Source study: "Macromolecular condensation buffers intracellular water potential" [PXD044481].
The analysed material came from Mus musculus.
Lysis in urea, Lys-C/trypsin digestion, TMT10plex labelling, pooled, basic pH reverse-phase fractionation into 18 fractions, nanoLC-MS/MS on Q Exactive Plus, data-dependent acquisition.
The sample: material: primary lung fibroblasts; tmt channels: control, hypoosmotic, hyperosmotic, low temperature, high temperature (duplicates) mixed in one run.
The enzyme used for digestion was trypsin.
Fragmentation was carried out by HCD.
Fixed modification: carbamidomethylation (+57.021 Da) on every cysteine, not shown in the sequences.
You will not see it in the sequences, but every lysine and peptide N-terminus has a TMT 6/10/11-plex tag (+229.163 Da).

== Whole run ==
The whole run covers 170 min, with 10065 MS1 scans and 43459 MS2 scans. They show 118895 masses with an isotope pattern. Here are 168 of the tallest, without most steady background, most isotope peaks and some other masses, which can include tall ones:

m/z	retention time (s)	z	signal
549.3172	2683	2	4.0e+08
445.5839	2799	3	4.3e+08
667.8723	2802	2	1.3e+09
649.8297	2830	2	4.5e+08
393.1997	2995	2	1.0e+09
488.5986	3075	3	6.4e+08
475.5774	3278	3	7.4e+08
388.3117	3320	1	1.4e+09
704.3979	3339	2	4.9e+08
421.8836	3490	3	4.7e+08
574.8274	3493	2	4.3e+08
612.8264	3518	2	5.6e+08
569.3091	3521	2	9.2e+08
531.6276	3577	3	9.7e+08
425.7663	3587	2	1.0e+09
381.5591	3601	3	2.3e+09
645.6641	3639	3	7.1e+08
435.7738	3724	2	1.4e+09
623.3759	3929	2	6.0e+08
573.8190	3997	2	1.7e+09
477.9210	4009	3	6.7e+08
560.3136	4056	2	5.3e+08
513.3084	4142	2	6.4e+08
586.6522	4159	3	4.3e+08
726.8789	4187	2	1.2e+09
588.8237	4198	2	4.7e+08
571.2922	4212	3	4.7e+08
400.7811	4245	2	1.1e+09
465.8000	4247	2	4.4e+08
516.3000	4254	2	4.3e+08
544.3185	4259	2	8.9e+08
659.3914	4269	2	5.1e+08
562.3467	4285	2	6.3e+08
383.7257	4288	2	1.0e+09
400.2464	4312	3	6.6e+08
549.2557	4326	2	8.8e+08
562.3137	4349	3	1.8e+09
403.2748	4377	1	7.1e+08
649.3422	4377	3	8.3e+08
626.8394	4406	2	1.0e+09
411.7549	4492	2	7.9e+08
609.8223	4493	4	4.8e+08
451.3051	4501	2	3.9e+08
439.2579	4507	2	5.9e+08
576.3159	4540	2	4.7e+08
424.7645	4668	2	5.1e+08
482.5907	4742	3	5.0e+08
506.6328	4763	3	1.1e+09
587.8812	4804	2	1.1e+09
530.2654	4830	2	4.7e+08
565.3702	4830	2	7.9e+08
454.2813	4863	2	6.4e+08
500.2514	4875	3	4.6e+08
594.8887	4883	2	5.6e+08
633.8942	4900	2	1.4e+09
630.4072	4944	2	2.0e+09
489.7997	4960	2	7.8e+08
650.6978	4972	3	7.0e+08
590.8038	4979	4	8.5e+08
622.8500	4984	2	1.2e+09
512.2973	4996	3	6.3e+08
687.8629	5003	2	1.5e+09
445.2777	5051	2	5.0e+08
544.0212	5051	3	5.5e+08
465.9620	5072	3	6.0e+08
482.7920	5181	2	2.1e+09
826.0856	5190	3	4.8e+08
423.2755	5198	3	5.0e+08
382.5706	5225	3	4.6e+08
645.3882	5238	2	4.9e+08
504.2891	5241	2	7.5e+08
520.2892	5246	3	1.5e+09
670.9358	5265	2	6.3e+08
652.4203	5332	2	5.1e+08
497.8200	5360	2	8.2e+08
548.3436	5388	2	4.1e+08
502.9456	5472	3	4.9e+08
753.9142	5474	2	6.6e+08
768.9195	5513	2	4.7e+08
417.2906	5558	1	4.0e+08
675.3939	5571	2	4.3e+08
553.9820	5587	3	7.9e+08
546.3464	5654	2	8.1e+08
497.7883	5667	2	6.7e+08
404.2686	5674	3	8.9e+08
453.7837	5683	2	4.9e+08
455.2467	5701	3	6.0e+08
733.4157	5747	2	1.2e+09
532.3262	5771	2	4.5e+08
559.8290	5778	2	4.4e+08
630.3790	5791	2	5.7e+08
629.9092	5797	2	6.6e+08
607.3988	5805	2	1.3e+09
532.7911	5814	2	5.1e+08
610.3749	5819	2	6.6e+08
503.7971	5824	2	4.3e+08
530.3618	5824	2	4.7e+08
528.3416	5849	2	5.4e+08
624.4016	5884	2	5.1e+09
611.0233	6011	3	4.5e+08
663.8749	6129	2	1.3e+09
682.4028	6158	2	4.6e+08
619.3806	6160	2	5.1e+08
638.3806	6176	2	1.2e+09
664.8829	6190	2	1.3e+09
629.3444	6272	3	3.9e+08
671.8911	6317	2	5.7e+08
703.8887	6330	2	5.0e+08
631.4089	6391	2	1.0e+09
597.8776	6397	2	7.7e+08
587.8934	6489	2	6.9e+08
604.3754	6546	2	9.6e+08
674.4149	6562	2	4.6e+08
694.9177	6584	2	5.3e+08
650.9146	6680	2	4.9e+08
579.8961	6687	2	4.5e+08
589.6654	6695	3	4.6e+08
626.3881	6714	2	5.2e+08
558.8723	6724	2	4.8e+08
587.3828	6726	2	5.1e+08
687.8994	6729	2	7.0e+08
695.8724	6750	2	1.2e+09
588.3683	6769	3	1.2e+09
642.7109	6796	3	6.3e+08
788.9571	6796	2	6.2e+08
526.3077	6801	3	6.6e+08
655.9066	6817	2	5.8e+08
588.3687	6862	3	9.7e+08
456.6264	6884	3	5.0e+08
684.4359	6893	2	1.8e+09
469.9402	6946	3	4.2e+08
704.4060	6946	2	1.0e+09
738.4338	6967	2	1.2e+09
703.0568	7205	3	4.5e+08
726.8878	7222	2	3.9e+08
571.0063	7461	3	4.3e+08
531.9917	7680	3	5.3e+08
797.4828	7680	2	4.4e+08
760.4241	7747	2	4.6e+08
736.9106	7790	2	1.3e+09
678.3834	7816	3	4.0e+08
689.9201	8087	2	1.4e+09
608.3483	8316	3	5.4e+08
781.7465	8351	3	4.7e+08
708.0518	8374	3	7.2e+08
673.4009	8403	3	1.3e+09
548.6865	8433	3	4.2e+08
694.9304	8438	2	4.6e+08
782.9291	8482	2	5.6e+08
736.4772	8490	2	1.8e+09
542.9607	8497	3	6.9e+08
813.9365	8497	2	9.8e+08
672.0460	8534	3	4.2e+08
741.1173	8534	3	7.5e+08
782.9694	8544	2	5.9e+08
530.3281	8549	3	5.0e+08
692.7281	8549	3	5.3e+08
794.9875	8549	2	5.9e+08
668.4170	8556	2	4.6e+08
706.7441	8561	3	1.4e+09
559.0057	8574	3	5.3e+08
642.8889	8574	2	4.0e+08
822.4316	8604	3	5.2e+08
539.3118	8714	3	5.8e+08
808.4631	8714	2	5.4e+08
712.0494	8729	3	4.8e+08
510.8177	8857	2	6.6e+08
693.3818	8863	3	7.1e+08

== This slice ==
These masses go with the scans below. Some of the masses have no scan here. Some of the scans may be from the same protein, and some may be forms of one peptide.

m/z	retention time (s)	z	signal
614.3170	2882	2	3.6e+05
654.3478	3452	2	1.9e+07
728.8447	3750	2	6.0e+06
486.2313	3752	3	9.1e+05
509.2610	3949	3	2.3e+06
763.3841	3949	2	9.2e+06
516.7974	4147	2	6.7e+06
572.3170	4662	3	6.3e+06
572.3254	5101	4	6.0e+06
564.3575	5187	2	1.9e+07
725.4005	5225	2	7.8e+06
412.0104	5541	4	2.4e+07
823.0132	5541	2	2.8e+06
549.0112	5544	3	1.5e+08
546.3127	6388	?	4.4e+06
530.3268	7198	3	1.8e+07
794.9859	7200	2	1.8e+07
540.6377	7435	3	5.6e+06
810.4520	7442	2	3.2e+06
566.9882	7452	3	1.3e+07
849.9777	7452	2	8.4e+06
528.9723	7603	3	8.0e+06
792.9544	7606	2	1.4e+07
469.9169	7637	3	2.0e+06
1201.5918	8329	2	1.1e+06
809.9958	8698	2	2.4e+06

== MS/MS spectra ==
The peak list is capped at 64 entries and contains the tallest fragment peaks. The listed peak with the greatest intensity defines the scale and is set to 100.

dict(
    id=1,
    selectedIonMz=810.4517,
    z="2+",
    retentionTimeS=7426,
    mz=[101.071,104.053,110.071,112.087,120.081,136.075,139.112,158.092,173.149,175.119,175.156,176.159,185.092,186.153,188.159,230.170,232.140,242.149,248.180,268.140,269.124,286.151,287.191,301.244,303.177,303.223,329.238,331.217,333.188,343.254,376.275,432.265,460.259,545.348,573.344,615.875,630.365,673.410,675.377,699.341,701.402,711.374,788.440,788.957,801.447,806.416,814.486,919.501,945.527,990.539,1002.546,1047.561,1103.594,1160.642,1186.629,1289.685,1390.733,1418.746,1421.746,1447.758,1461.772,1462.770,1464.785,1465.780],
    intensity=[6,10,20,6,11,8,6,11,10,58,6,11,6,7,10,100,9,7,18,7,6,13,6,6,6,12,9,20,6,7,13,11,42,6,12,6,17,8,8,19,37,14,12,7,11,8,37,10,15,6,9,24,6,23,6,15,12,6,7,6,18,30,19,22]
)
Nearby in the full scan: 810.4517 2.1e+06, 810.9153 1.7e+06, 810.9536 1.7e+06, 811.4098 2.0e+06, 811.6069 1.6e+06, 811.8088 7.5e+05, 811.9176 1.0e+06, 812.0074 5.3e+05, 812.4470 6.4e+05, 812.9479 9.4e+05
Ranking: {"TELGALMGTTLQR": "99%"}
Fragment ions:
- 175.119: y1
- 303.177: y2
- 675.377: y6
- 806.416: y7
- 919.501: y8
- 990.539: y9
- 1047.561: y10
- 1160.642: y11
- 1289.685: y12
- 331.217: b1
- 460.259: b2
- 573.344: b3
- 630.365: b4
- 701.402: b5
- 814.486: b6
- 945.527: b7
- 1002.546: b8
- 1103.594: b9
- 158.092: y1-NH3
- 286.151: y2-NH3
- 1186.629: b10-H2O
- 303.223: a1
- 432.265: a2
- 545.348: a3
- 673.410: a5
- 801.447: precursor-H2O++
- 242.149: int LQ
- 101.071: Imm-Q
- 104.053: Imm-M
- 112.087: Imm-R-NH3
- 230.170: whole tag

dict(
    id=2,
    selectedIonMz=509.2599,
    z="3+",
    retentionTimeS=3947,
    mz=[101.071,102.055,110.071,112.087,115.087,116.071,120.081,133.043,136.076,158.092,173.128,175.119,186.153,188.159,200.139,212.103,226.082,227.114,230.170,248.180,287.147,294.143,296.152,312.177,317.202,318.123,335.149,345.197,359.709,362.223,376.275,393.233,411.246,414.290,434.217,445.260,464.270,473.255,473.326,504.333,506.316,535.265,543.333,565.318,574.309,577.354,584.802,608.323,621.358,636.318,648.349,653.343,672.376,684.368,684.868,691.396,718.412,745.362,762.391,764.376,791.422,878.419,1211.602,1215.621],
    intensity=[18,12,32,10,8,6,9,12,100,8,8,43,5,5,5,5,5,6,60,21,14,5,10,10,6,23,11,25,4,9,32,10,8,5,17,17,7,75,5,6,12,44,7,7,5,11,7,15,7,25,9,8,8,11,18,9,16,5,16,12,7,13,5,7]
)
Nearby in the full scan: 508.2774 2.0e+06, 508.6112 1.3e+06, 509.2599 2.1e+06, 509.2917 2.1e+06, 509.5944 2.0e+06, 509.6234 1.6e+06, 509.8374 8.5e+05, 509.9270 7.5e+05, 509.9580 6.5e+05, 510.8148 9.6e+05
Ranking: {"DQYQNITVCR": "99%"}
Fragment ions:
- 175.119: y1
- 335.149: y2
- 434.217: y3
- 535.265: y4
- 648.349: y5
- 762.391: y6
- 345.197: b1
- 473.255: b2
- 636.318: b3
- 764.376: b4
- 878.419: b5
- 158.092: y1-NH3
- 318.123: y2-NH3
- 745.362: y6-NH3
- 317.202: a1
- 445.260: a2
- 608.323: a3
- 101.071: Imm-Q
- 112.087: Imm-R-NH3
- 133.043: Imm-C(cam)
- 136.076: Imm-Y
- 230.170: whole tag

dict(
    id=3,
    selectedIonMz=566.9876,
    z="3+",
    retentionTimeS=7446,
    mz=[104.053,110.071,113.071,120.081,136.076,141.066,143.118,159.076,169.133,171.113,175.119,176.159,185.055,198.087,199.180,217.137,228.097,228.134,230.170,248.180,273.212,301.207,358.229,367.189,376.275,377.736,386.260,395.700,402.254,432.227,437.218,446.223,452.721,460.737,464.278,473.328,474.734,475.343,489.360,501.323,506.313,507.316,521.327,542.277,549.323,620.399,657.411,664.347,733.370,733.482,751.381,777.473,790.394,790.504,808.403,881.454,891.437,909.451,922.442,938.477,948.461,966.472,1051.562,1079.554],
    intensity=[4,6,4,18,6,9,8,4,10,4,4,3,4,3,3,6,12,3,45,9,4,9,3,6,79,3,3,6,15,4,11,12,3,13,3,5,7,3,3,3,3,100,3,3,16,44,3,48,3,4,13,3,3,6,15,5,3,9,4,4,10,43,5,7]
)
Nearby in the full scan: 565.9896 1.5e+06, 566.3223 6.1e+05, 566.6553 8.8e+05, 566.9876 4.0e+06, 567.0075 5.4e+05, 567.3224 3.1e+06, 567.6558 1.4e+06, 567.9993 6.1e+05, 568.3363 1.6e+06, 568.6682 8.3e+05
Ranking: {"ATFDSGTGLLMK": "99%"}
Fragment ions:
- 376.275: y1
- 507.316: y2
- 620.399: y3
- 733.482: y4
- 790.504: y5
- 301.207: b1
- 402.254: b2
- 549.323: b3
- 664.347: b4
- 751.381: b5
- 808.403: b6
- 909.451: b7
- 966.472: b8
- 1079.554: b9
- 733.370: b5-H2O
- 790.394: b6-H2O
- 891.437: b7-H2O
- 948.461: b8-H2O
- 273.212: a1
- 521.327: a3
- 881.454: a7
- 938.477: a8
- 1051.562: a9
- 141.066: int GT-H2O
- 143.118: int GL-CO
- 159.076: int GT
- 171.113: int GL
- 104.053: Imm-M
- 120.081: Imm-F
- 230.170: whole tag

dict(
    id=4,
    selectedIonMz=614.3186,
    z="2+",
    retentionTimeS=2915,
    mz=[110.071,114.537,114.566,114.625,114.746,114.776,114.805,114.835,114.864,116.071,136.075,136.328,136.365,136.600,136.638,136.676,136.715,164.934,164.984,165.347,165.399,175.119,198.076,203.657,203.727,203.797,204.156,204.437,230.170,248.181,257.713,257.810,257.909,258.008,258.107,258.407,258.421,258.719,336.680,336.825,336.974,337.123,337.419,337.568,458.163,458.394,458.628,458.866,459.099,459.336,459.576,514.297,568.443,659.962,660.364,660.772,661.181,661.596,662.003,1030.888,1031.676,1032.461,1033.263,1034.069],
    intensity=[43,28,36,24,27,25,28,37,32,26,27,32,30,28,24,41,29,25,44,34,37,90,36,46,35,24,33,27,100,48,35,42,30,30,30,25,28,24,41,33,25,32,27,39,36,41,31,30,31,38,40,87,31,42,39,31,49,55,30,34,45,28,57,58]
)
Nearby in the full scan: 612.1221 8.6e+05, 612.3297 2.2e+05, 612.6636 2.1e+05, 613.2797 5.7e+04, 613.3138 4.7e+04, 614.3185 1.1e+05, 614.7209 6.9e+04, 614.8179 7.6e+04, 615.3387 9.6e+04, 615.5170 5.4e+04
Ranking: none found

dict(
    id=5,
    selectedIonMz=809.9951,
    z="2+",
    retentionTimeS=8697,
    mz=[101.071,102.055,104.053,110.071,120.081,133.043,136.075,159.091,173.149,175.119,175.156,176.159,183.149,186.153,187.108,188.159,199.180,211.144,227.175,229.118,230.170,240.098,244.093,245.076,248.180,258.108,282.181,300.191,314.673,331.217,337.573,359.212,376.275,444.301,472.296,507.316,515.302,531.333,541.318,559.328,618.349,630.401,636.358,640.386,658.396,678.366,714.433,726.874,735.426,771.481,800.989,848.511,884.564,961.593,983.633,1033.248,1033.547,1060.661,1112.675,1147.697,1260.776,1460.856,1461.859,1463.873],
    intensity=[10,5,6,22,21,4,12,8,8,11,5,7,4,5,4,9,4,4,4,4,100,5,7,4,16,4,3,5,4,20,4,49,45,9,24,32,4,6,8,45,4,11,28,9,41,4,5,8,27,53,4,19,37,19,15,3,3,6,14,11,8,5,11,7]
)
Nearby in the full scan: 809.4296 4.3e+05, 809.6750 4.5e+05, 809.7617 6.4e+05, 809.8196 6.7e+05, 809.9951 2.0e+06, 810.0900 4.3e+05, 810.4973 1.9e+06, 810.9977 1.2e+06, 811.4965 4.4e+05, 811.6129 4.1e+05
Ranking: {"ELSVLLVEMK": "99%"}
Fragment ions:
- 376.275: y1
- 507.316: y2
- 636.358: y3
- 735.426: y4
- 848.511: y5
- 961.593: y6
- 1060.661: y7
- 1147.697: y8
- 1260.776: y9
- 359.212: b1
- 472.296: b2
- 559.328: b3
- 658.396: b4
- 771.481: b5
- 884.564: b6
- 983.633: b7
- 1112.675: b8
- 618.349: y3-H2O
- 541.318: b3-H2O
- 640.386: b4-H2O
- 331.217: a1
- 444.301: a2
- 531.333: a3
- 630.401: a4
- 800.989: precursor-H2O++
- 187.108: int SV
- 199.180: int LL-CO
- 227.175: int LL
- 229.118: int VE
- 282.181: int LSV-H2O
- 300.191: int LSV
- 102.055: Imm-E
- 104.053: Imm-M
- 230.170: whole tag

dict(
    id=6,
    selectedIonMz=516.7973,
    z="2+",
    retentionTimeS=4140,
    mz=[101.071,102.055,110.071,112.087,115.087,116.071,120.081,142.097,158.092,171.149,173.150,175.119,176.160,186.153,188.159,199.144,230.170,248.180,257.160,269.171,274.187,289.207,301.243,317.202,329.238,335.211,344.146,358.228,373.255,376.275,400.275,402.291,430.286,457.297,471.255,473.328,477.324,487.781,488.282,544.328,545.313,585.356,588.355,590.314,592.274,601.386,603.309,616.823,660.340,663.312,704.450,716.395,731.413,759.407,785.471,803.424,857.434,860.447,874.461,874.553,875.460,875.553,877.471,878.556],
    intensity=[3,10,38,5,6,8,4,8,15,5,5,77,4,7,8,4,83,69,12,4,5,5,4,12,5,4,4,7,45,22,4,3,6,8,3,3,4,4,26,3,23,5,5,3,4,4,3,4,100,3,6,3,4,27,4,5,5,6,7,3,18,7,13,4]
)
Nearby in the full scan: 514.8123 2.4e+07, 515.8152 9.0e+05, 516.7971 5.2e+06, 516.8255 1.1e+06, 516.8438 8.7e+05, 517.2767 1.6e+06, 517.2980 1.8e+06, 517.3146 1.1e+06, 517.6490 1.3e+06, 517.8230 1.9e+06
Ranking: {"SIDDVVR": "99%"}
Fragment ions:
- 175.119: y1
- 274.187: y2
- 373.255: y3
- 488.282: y4
- 603.309: y5
- 716.395: y6
- 317.202: b1
- 430.286: b2
- 545.313: b3
- 660.340: b4
- 759.407: b5
- 158.092: y1-NH3
- 257.160: y2-NH3
- 471.255: y4-NH3
- 289.207: a1
- 402.291: a2
- 731.413: a5
- 171.149: int VV-CO
- 199.144: int VV
- 344.146: int IDD
- 112.087: Imm-R-NH3
- 230.170: whole tag

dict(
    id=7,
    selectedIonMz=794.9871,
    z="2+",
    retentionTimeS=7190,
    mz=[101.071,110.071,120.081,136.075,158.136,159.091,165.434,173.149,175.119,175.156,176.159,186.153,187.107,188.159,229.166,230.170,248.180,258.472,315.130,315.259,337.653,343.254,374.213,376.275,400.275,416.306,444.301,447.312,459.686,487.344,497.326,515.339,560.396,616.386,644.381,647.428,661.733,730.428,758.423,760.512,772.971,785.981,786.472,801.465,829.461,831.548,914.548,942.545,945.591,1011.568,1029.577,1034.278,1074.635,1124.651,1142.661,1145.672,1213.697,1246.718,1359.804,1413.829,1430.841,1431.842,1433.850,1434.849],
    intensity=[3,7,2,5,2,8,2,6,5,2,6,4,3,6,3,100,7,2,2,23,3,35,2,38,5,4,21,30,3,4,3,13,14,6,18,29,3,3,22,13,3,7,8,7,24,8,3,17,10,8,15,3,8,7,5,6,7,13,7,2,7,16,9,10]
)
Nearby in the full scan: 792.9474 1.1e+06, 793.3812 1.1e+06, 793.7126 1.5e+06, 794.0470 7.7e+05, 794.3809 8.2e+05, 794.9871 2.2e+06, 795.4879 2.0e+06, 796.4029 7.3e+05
Ranking: {"LTAENALSLAK": "99%"}
Fragment ions:
- 376.275: y1
- 447.312: y2
- 560.396: y3
- 647.428: y4
- 760.512: y5
- 831.548: y6
- 945.591: y7
- 1074.635: y8
- 1145.672: y9
- 1246.718: y10
- 343.254: b1
- 444.301: b2
- 515.339: b3
- 644.381: b4
- 758.423: b5
- 829.461: b6
- 942.545: b7
- 1029.577: b8
- 1142.661: b9
- 1213.697: b10
- 497.326: b3-H2O
- 1011.568: b8-H2O
- 1124.651: b9-H2O
- 315.259: a1
- 416.306: a2
- 487.344: a3
- 616.386: a4
- 730.428: a5
- 801.465: a6
- 914.548: a7
- 785.981: precursor-H2O++
- 786.472: precursor-NH3++
- 315.130: int AEN
- 230.170: whole tag

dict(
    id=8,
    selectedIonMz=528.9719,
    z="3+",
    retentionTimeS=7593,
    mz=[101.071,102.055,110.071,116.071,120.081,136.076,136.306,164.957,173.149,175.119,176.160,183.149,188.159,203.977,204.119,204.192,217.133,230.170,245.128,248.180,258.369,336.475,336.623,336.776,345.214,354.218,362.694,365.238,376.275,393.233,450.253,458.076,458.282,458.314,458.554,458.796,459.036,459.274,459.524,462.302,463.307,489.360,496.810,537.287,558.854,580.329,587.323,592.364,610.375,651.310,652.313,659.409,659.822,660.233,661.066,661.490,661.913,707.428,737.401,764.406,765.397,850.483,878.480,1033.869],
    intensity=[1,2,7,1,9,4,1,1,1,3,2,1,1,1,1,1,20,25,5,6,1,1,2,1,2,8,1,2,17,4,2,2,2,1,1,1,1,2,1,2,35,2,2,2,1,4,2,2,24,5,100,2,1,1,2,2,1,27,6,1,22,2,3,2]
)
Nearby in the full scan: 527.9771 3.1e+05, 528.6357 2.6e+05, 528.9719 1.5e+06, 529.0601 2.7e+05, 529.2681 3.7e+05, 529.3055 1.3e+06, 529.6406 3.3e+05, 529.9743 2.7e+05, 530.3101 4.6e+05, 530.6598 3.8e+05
Ranking: {"YGSDIIPFSK": "99%"}
Fragment ions:
- 376.275: y1
- 463.307: y2
- 610.375: y3
- 707.428: y4
- 354.218: y4++
- 393.233: b1
- 450.253: b2
- 537.287: b3
- 652.313: b4
- 765.397: b5
- 878.480: b6
- 592.364: y3-H2O
- 345.214: y4-H2O++
- 365.238: a1
- 737.401: a5
- 850.483: a6
- 217.133: int PF-CO
- 245.128: int PF
- 120.081: Imm-F
- 136.076: Imm-Y
- 230.170: whole tag

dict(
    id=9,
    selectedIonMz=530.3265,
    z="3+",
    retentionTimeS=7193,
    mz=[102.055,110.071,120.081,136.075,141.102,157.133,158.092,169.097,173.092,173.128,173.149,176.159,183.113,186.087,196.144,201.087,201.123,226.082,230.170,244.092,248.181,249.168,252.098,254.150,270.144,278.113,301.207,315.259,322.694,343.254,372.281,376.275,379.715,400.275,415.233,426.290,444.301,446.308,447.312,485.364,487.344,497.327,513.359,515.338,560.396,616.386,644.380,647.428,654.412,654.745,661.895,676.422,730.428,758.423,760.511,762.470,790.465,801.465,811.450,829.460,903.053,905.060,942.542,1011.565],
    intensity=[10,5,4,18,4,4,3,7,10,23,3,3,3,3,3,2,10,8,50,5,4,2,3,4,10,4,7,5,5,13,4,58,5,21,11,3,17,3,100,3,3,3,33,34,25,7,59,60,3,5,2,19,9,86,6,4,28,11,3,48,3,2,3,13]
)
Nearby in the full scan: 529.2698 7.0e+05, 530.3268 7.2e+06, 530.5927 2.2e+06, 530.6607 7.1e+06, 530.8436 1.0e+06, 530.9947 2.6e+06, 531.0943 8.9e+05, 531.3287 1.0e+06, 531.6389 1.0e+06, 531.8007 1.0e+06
The same neutral mass as scan 7, at another charge and at about the same time. The peaks in common include scan 7's b5, b6, b7, y1, y2, y3, y4 and y5.
Ranking: {"LTAENALSLAK": "99%"}
Fragment ions:
- 376.275: y1
- 447.312: y2
- 560.396: y3
- 647.428: y4
- 760.511: y5
- 343.254: b1
- 444.301: b2
- 515.338: b3
- 644.380: b4
- 758.423: b5
- 829.460: b6
- 942.542: b7
- 426.290: b2-H2O
- 497.327: b3-H2O
- 811.450: b6-H2O
- 1011.565: b8-H2O
- 315.259: a1
- 487.344: a3
- 616.386: a4
- 730.428: a5
- 801.465: a6
- 158.092: int NA-CO
- 173.092: int TA
- 173.128: int LS-CO
- 183.113: int LS-H2O
- 186.087: int NA
- 201.087: int AE
- 201.123: int LS
- 226.082: int EN-H2O
- 244.092: int EN
- 102.055: Imm-E
- 230.170: whole tag

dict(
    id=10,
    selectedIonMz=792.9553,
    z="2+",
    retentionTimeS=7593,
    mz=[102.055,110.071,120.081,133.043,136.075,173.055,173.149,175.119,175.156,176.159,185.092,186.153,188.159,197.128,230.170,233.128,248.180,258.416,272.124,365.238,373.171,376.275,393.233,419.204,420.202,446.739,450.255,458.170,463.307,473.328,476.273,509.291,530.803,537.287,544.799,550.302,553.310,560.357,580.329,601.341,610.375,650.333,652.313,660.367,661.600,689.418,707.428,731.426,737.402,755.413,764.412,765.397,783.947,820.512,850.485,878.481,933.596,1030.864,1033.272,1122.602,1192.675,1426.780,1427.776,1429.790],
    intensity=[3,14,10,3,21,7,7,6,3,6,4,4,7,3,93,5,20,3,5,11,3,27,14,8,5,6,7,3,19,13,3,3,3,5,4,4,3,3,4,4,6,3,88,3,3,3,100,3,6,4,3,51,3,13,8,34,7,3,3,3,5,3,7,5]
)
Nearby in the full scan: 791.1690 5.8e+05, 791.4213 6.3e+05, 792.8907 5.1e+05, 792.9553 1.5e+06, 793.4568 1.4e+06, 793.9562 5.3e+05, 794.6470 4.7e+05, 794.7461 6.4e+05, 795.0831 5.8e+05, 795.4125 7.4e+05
Same neutral mass as scan 8, at another charge and at about the same time. Shared peaks include scan 8's b3, b4, b5, b6, y1, y2, y3 and y4.
Ranking: {"YGSDIIPFSK": "99%"}
Fragment ions:
- 376.275: y1
- 463.307: y2
- 610.375: y3
- 707.428: y4
- 820.512: y5
- 933.596: y6
- 1192.675: y9
- 393.233: b1
- 450.255: b2
- 537.287: b3
- 652.313: b4
- 765.397: b5
- 878.481: b6
- 1122.602: b8
- 689.418: y4-H2O
- 365.238: a1
- 509.291: a3
- 737.402: a5
- 850.485: a6
- 783.947: precursor-H2O++
- 373.171: int GSDI
- 120.081: Imm-F
- 136.075: Imm-Y
- 230.170: whole tag

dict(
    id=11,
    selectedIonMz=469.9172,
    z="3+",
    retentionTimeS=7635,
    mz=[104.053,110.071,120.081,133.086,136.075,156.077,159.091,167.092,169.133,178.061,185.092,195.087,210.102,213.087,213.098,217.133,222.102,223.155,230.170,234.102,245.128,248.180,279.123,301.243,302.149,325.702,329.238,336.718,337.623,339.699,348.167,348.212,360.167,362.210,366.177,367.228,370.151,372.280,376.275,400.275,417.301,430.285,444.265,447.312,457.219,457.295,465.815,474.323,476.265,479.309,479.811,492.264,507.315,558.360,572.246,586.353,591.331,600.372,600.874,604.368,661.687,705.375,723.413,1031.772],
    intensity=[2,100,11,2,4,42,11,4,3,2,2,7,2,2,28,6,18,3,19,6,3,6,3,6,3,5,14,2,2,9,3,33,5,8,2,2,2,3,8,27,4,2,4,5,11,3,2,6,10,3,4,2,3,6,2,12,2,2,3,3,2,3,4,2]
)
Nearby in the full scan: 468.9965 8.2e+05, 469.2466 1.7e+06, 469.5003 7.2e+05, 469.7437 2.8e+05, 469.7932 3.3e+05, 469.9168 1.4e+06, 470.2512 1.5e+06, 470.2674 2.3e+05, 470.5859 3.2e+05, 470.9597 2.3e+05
Ranking: {"VAWHIDPFGH": "99%"}
Fragment ions:
- 156.077: y1
- 213.098: y2
- 360.167: y3
- 457.219: y4
- 572.246: y5
- 329.238: b1
- 400.275: b2
- 586.353: b3
- 723.413: b4
- 362.210: b4++
- 476.265: b6++
- 195.087: y2-H2O
- 301.243: a1
- 372.280: a2
- 558.360: a3
- 185.092: int DP-CO
- 213.087: int DP
- 217.133: int PF-CO
- 245.128: int PF
- 302.149: int PFG
- 366.177: int HID
- 110.071: Imm-H
- 120.081: Imm-F
- 159.091: Imm-W
- 230.170: whole tag

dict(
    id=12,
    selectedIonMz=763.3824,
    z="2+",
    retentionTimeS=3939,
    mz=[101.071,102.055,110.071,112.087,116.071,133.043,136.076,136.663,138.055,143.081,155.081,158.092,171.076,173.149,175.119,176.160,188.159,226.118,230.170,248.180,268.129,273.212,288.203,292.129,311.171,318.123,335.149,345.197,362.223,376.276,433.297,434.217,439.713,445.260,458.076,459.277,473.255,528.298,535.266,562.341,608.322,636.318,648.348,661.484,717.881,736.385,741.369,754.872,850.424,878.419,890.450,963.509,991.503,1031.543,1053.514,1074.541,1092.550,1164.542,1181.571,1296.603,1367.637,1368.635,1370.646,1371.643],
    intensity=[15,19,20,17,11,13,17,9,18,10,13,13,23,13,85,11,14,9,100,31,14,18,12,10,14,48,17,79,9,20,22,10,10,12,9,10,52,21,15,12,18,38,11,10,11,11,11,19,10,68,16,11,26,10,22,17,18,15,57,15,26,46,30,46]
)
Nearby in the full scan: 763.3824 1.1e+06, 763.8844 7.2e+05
Same neutral mass as scan 2, at another charge and at about the same time. Recurring here: that scan's b2, b3, b5, y1, y2, y3, y4 and y5.
Ranking: {"DQYQNITVCR": "99%"}
Fragment ions:
- 175.119: y1
- 335.149: y2
- 434.217: y3
- 535.266: y4
- 648.348: y5
- 890.450: y7
- 1053.514: y8
- 1181.571: y9
- 345.197: b1
- 473.255: b2
- 636.318: b3
- 878.419: b5
- 991.503: b6
- 1092.550: b7
- 158.092: y1-NH3
- 318.123: y2-NH3
- 1164.542: y9-NH3
- 1074.541: b7-H2O
- 445.260: a2
- 608.322: a3
- 850.424: a5
- 963.509: a6
- 754.872: precursor-NH3++
- 292.129: int QY
- 101.071: Imm-Q
- 112.087: Imm-R-NH3
- 133.043: Imm-C(cam)
- 136.076: Imm-Y
- 230.170: whole tag

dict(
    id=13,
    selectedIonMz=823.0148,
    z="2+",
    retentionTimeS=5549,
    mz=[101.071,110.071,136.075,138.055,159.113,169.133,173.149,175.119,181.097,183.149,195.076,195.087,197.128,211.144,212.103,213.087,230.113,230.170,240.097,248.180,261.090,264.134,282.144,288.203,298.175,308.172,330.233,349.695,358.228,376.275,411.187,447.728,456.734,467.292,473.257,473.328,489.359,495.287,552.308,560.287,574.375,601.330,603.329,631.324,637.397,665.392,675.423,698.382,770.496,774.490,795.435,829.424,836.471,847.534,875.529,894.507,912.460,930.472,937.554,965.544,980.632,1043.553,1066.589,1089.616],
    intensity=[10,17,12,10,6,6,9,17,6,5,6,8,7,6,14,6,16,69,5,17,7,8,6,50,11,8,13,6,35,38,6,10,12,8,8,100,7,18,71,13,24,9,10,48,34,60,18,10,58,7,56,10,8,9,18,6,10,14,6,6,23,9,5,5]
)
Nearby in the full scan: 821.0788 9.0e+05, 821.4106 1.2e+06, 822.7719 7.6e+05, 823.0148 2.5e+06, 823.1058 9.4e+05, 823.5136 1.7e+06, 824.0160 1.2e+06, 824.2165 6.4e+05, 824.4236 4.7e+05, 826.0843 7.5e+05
Ranking: {"QHGIPIPVTPK": "99%"}
Fragment ions:
- 376.275: y1
- 473.328: y2
- 574.375: y3
- 770.496: y5
- 980.632: y7
- 358.228: b1
- 495.287: b2
- 552.308: b3
- 665.392: b4
- 875.529: b6
- 330.233: a1
- 467.292: a2
- 637.397: a4
- 847.534: a6
- 169.133: int PV-CO
- 183.149: int IP-CO
- 195.087: int HG
- 197.128: int PV
- 211.144: int IP
- 298.175: int PVT
- 308.172: int HGI
- 101.071: Imm-Q
- 110.071: Imm-H
- 230.170: whole tag

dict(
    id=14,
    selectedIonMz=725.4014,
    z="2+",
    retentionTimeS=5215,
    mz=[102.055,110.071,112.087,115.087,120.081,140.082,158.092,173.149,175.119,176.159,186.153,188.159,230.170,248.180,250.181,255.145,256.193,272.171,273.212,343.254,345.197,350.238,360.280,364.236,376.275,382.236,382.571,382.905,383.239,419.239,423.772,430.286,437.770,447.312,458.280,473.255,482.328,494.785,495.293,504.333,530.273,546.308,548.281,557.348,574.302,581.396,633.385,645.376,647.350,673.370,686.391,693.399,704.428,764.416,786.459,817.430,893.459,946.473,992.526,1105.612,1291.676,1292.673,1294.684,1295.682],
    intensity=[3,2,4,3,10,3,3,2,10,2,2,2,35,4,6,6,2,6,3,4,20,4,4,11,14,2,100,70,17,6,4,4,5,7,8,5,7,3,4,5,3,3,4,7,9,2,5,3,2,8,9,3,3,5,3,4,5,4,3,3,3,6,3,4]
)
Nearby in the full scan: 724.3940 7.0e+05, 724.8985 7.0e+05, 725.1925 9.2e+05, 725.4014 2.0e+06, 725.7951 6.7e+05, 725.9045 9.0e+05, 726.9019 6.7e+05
Ranking: {"DLVEMEQK": "99%"}
Fragment ions:
- 376.275: y1
- 504.333: y2
- 764.416: y4
- 893.459: y5
- 992.526: y6
- 1105.612: y7
- 345.197: b1
- 458.280: b2
- 557.348: b3
- 686.391: b4
- 817.430: b5
- 946.473: b6
- 430.286: a2
- 102.055: Imm-E
- 230.170: whole tag

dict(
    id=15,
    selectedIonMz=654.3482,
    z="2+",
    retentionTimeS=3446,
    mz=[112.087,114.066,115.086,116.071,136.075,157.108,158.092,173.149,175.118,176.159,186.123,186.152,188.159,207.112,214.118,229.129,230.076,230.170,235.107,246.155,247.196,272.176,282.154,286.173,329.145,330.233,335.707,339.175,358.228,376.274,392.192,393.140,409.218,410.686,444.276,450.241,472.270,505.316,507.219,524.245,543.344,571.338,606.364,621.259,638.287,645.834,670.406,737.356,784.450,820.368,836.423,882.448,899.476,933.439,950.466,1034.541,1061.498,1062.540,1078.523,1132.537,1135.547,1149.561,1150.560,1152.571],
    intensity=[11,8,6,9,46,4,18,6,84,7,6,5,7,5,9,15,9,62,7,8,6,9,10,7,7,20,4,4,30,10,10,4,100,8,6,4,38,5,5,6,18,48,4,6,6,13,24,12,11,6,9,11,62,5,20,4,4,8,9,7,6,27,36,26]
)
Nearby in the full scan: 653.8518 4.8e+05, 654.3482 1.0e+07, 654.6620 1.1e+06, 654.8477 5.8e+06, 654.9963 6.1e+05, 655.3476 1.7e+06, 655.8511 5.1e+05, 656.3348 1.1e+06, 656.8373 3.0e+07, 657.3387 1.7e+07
Ranking: {"QNVVNDYAR": "99%"}
Fragment ions:
- 175.118: y1
- 246.155: y2
- 409.218: y3
- 524.245: y4
- 638.287: y5
- 737.356: y6
- 836.423: y7
- 950.466: y8
- 358.228: b1
- 472.270: b2
- 571.338: b3
- 670.406: b4
- 784.450: b5
- 899.476: b6
- 1062.540: b7
- 157.108: y1-H2O
- 158.092: y1-NH3
- 229.129: y2-NH3
- 392.192: y3-NH3
- 507.219: y4-NH3
- 621.259: y5-NH3
- 933.439: y8-NH3
- 882.448: b6-NH3
- 330.233: a1
- 444.276: a2
- 543.344: a3
- 1034.541: a7
- 645.834: precursor-NH3++
- 186.123: int NV-CO
- 207.112: int YA-CO
- 214.118: int NV
- 230.076: int ND
- 235.107: int YA
- 329.145: int VND
- 393.140: int NDY
- 112.087: Imm-R-NH3
- 136.075: Imm-Y
- 230.170: whole tag

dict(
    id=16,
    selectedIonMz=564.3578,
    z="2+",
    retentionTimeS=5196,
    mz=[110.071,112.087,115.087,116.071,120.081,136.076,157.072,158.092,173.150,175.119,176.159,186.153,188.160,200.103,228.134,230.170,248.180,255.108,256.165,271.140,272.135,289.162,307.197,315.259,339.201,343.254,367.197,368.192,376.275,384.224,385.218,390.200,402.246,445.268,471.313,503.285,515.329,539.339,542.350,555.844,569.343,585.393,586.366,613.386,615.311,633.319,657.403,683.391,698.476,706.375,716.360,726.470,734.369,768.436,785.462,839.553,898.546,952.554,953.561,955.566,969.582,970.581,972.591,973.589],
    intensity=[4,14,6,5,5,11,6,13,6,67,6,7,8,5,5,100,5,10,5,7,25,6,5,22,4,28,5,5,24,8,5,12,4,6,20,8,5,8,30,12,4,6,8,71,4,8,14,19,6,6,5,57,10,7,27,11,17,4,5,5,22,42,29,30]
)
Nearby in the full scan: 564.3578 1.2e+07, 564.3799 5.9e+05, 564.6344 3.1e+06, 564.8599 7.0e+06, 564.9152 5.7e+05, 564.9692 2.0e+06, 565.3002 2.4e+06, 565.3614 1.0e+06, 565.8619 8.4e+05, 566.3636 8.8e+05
Ranking: {"LQAALINR": "99%"}
Fragment ions:
- 175.119: y1
- 289.162: y2
- 402.246: y3
- 515.329: y4
- 586.366: y5
- 657.403: y6
- 785.462: y7
- 343.254: b1
- 471.313: b2
- 542.350: b3
- 613.386: b4
- 726.470: b5
- 839.553: b6
- 158.092: y1-NH3
- 272.135: y2-NH3
- 385.218: y3-NH3
- 569.343: y5-NH3
- 768.436: y7-NH3
- 315.259: a1
- 585.393: a4
- 698.476: a5
- 555.844: precursor-NH3++
- 200.103: int QA
- 228.134: int IN
- 256.165: int AAL
- 271.140: int QAA
- 384.224: int QAAL
- 112.087: Imm-R-NH3
- 230.170: whole tag

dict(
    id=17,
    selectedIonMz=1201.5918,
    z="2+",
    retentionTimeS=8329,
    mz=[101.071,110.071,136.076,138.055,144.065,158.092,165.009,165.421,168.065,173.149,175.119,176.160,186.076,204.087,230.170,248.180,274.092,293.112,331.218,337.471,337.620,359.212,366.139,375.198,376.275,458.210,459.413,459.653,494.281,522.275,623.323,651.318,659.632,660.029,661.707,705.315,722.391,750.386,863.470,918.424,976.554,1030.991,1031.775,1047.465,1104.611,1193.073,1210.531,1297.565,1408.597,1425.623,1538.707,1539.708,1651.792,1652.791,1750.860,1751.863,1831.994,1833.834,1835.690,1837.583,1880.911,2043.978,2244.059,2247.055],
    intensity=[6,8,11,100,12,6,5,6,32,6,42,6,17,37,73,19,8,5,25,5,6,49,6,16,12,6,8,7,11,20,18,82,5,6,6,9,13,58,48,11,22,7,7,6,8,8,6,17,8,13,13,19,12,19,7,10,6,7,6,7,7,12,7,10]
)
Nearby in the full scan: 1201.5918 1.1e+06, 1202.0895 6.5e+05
Ranking: {"EYEVLLQSYENVSNEAER isolated at M+1": "99%"}
Fragment ions:
- 175.119: y1
- 375.198: y3
- 705.315: y6
- 918.424: y8
- 1047.465: y9
- 1210.531: y10
- 1297.565: y11
- 1425.623: y12
- 1538.707: y13
- 1651.792: y14
- 1750.860: y15
- 359.212: b1
- 522.275: b2
- 651.318: b3
- 750.386: b4
- 863.470: b5
- 976.554: b6
- 1104.611: b7
- 158.092: y1-NH3
- 1408.597: y12-NH3
- 1880.911: b14-NH3
- 331.218: a1
- 494.281: a2
- 623.323: a3
- 722.391: a4
- 293.112: int YE
- 101.071: Imm-Q
- 136.076: Imm-Y
- 230.170: whole tag
- 1539.708: y13 isotope
- 1652.791: y14 isotope
- 1751.863: y15 isotope

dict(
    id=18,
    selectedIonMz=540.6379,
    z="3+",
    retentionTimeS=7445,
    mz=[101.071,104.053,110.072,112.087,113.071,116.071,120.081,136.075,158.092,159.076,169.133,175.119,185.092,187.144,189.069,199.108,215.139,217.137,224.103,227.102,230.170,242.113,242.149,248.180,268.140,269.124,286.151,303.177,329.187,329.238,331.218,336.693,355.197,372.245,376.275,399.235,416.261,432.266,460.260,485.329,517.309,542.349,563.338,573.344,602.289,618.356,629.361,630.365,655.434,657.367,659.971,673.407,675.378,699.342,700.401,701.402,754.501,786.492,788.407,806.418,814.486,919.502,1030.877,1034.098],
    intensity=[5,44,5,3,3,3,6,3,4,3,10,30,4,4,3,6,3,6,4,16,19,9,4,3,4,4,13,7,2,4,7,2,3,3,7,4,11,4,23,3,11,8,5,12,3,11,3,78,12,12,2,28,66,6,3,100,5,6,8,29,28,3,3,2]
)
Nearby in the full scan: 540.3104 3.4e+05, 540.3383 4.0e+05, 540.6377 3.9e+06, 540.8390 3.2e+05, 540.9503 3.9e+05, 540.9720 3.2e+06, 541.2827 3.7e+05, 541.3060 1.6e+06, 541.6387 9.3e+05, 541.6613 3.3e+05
Same neutral mass as scan 1, at another charge and at about the same time. Recurring here: scan 1's b4, b5, b6, y1, y2, y6, y7 and y8.
Ranking: {"TELGALMGTTLQR": "99%"}
Fragment ions:
- 175.119: y1
- 303.177: y2
- 416.261: y3
- 517.309: y4
- 618.356: y5
- 675.378: y6
- 806.418: y7
- 919.502: y8
- 331.218: b1
- 460.260: b2
- 573.344: b3
- 630.365: b4
- 701.402: b5
- 814.486: b6
- 158.092: y1-NH3
- 286.151: y2-NH3
- 399.235: y3-NH3
- 657.367: y6-H2O
- 329.187: y6-H2O++
- 788.407: y7-H2O
- 432.266: a2
- 673.407: a5
- 786.492: a6
- 159.076: int GT
- 187.144: int TL-CO
- 189.069: int MG
- 215.139: int TL
- 242.149: int LQ
- 101.071: Imm-Q
- 104.053: Imm-M
- 112.087: Imm-R-NH3
- 230.170: whole tag

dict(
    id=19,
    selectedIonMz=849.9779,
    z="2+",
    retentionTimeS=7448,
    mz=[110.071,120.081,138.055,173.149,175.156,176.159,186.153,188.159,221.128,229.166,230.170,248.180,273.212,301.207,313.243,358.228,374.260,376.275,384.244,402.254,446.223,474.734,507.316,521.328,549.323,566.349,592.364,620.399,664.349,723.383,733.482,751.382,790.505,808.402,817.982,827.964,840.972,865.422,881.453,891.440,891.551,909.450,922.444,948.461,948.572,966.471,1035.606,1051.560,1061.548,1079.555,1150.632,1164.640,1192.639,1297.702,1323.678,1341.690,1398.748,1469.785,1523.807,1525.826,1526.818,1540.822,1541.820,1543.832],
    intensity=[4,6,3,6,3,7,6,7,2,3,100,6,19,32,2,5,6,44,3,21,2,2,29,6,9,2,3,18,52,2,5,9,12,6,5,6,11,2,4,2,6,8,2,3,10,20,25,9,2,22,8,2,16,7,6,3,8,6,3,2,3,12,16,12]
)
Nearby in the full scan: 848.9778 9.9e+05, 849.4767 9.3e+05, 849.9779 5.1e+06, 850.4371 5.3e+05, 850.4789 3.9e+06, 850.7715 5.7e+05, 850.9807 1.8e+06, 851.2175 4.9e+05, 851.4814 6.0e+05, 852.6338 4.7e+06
The same neutral mass as scan 3, at another charge and at about the same time. The peaks in common include scan 3's b7, b8, b9, y1, y2, y3, y4 and y5.
Ranking: {"ATFDSGTGLLMK": "99%"}
Fragment ions:
- 376.275: y1
- 507.316: y2
- 620.399: y3
- 733.482: y4
- 790.505: y5
- 891.551: y6
- 948.572: y7
- 1035.606: y8
- 1150.632: y9
- 1297.702: y10
- 1398.748: y11
- 301.207: b1
- 402.254: b2
- 549.323: b3
- 664.349: b4
- 751.382: b5
- 808.402: b6
- 909.450: b7
- 966.471: b8
- 1079.555: b9
- 1192.639: b10
- 1323.678: b11
- 384.244: b2-H2O
- 891.440: b7-H2O
- 948.461: b8-H2O
- 1061.548: b9-H2O
- 273.212: a1
- 374.260: a2
- 521.328: a3
- 723.383: a5
- 881.453: a7
- 1051.560: a9
- 1164.640: a10
- 840.972: precursor-H2O++
- 120.081: Imm-F
- 230.170: whole tag

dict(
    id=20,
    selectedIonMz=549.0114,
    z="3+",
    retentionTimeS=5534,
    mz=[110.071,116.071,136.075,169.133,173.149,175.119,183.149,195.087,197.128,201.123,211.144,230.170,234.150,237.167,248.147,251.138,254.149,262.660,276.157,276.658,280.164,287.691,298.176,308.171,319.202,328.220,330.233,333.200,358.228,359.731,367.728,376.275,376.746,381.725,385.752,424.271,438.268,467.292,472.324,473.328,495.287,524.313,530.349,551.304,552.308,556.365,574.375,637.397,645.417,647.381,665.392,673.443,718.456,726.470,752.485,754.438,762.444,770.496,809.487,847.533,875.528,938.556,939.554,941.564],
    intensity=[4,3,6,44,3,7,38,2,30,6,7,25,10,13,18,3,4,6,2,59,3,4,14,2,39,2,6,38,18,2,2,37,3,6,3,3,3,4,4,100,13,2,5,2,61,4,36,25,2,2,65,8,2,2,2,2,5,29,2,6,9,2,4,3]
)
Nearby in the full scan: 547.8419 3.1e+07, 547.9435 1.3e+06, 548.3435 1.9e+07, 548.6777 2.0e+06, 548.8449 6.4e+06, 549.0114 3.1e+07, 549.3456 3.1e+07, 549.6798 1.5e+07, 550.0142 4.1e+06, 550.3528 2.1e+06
The same neutral mass as scan 13, in a different charge state and at about the same time. The peaks in common include that scan's b2, b3, b4, b6, y1, y2, y3 and y5.
Ranking: {"QHGIPIPVTPK": "99%"}
Fragment ions:
- 376.275: y1
- 473.328: y2
- 237.167: y2++
- 574.375: y3
- 287.691: y3++
- 673.443: y4
- 770.496: y5
- 385.752: y5++
- 358.228: b1
- 495.287: b2
- 248.147: b2++
- 552.308: b3
- 276.658: b3++
- 665.392: b4
- 333.200: b4++
- 762.444: b5
- 381.725: b5++
- 875.528: b6
- 438.268: b6++
- 556.365: y3-H2O
- 328.220: y4-H2O++
- 752.485: y5-H2O
- 376.746: y5-H2O++
- 647.381: b4-H2O
- 330.233: a1
- 467.292: a2
- 524.313: a3
- 637.397: a4
- 847.533: a6
- 169.133: int PV-CO
- 183.149: int IP-CO
- 195.087: int HG
- 197.128: int PV
- 201.123: int VT
- 211.144: int IP
- 280.164: int PVT-H2O
- 298.176: int PVT
- 308.171: int HGI
- 110.071: Imm-H
- 230.170: whole tag

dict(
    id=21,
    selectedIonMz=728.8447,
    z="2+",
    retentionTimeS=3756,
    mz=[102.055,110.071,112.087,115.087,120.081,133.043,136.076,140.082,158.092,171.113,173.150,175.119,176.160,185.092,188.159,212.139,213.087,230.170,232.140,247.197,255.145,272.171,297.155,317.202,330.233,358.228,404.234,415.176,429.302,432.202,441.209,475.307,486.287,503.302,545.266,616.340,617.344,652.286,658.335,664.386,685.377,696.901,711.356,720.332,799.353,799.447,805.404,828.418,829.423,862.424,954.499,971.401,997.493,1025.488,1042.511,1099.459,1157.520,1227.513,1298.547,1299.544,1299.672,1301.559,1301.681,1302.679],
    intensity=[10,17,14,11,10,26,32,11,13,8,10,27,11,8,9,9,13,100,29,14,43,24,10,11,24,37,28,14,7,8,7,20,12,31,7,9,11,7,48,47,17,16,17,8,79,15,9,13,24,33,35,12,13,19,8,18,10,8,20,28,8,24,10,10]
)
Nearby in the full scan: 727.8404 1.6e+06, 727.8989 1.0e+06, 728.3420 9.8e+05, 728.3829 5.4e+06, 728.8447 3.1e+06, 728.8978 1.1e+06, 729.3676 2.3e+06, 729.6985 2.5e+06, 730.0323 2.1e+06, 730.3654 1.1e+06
Ranking: {"QQGDFGYCPR": "99%"}
Fragment ions:
- 175.119: y1
- 272.171: y2
- 432.202: y3
- 652.286: y5
- 799.353: y6
- 971.401: y8
- 1099.459: y9
- 358.228: b1
- 486.287: b2
- 658.335: b4
- 805.404: b5
- 862.424: b6
- 1025.488: b7
- 158.092: y1-NH3
- 255.145: y2-NH3
- 415.176: y3-NH3
- 330.233: a1
- 997.493: a7
- 720.332: precursor-NH3++
- 112.087: Imm-R-NH3
- 120.081: Imm-F
- 133.043: Imm-C(cam)
- 136.076: Imm-Y
- 230.170: whole tag

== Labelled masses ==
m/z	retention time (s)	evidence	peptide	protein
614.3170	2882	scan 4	unassigned	-
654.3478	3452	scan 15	QNVVNDYAR	Man2b1
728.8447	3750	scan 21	QQGDFGYCPR	Csnk2b
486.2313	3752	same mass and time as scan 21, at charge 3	QQGDFGYCPR	Csnk2b
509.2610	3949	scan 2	DQYQNITVCR	Xrcc5
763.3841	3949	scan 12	DQYQNITVCR	Xrcc5
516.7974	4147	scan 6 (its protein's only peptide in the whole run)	SIDDVVR	Men1 (rests on one peptide)
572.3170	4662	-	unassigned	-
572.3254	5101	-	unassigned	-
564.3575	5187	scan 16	LQAALINR	Golgb1
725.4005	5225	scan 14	DLVEMEQK	Golgb1
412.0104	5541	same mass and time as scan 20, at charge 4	QHGIPIPVTPK	Ass1
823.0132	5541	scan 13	QHGIPIPVTPK	Ass1
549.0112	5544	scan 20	QHGIPIPVTPK	Ass1
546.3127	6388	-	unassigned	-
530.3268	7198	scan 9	LTAENALSLAK	Golgb1
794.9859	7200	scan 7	LTAENALSLAK	Golgb1
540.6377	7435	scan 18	TELGALMGTTLQR	Usp4
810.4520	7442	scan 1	TELGALMGTTLQR	Usp4
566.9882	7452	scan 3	ATFDSGTGLLMK	Man2b1
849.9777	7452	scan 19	ATFDSGTGLLMK	Man2b1
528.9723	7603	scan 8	YGSDIIPFSK	Xrcc5
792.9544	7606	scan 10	YGSDIIPFSK	Xrcc5
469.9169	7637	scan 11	VAWHIDPFGH	Man2b1
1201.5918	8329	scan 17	EYEVLLQSYENVSNEAER isolated at M+1	Golgb1
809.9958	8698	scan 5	ELSVLLVEMK	Golgb1

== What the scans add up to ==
- Scans 2, 8, 10 and 12: 2 peptides of X-ray repair cross-complementing protein 5 (Xrcc5, P27641). These scans cover residues 72-81 and 316-325 of its 732 residues.
- Scans 3, 11, 15 and 19: 3 peptides of Lysosomal alpha-mannosidase (Man2b1, O09159). These scans cover residues 191-200, 455-463 and 615-626 of its 1013 residues.
- Scans 5, 7, 9, 14, 16 and 17: 5 peptides of Golgb1 protein (Golgb1, B2RWW2). These scans cover residues 568-577, 989-996, 1603-1620, 2692-2699 and 3144-3154 of its 3238 residues.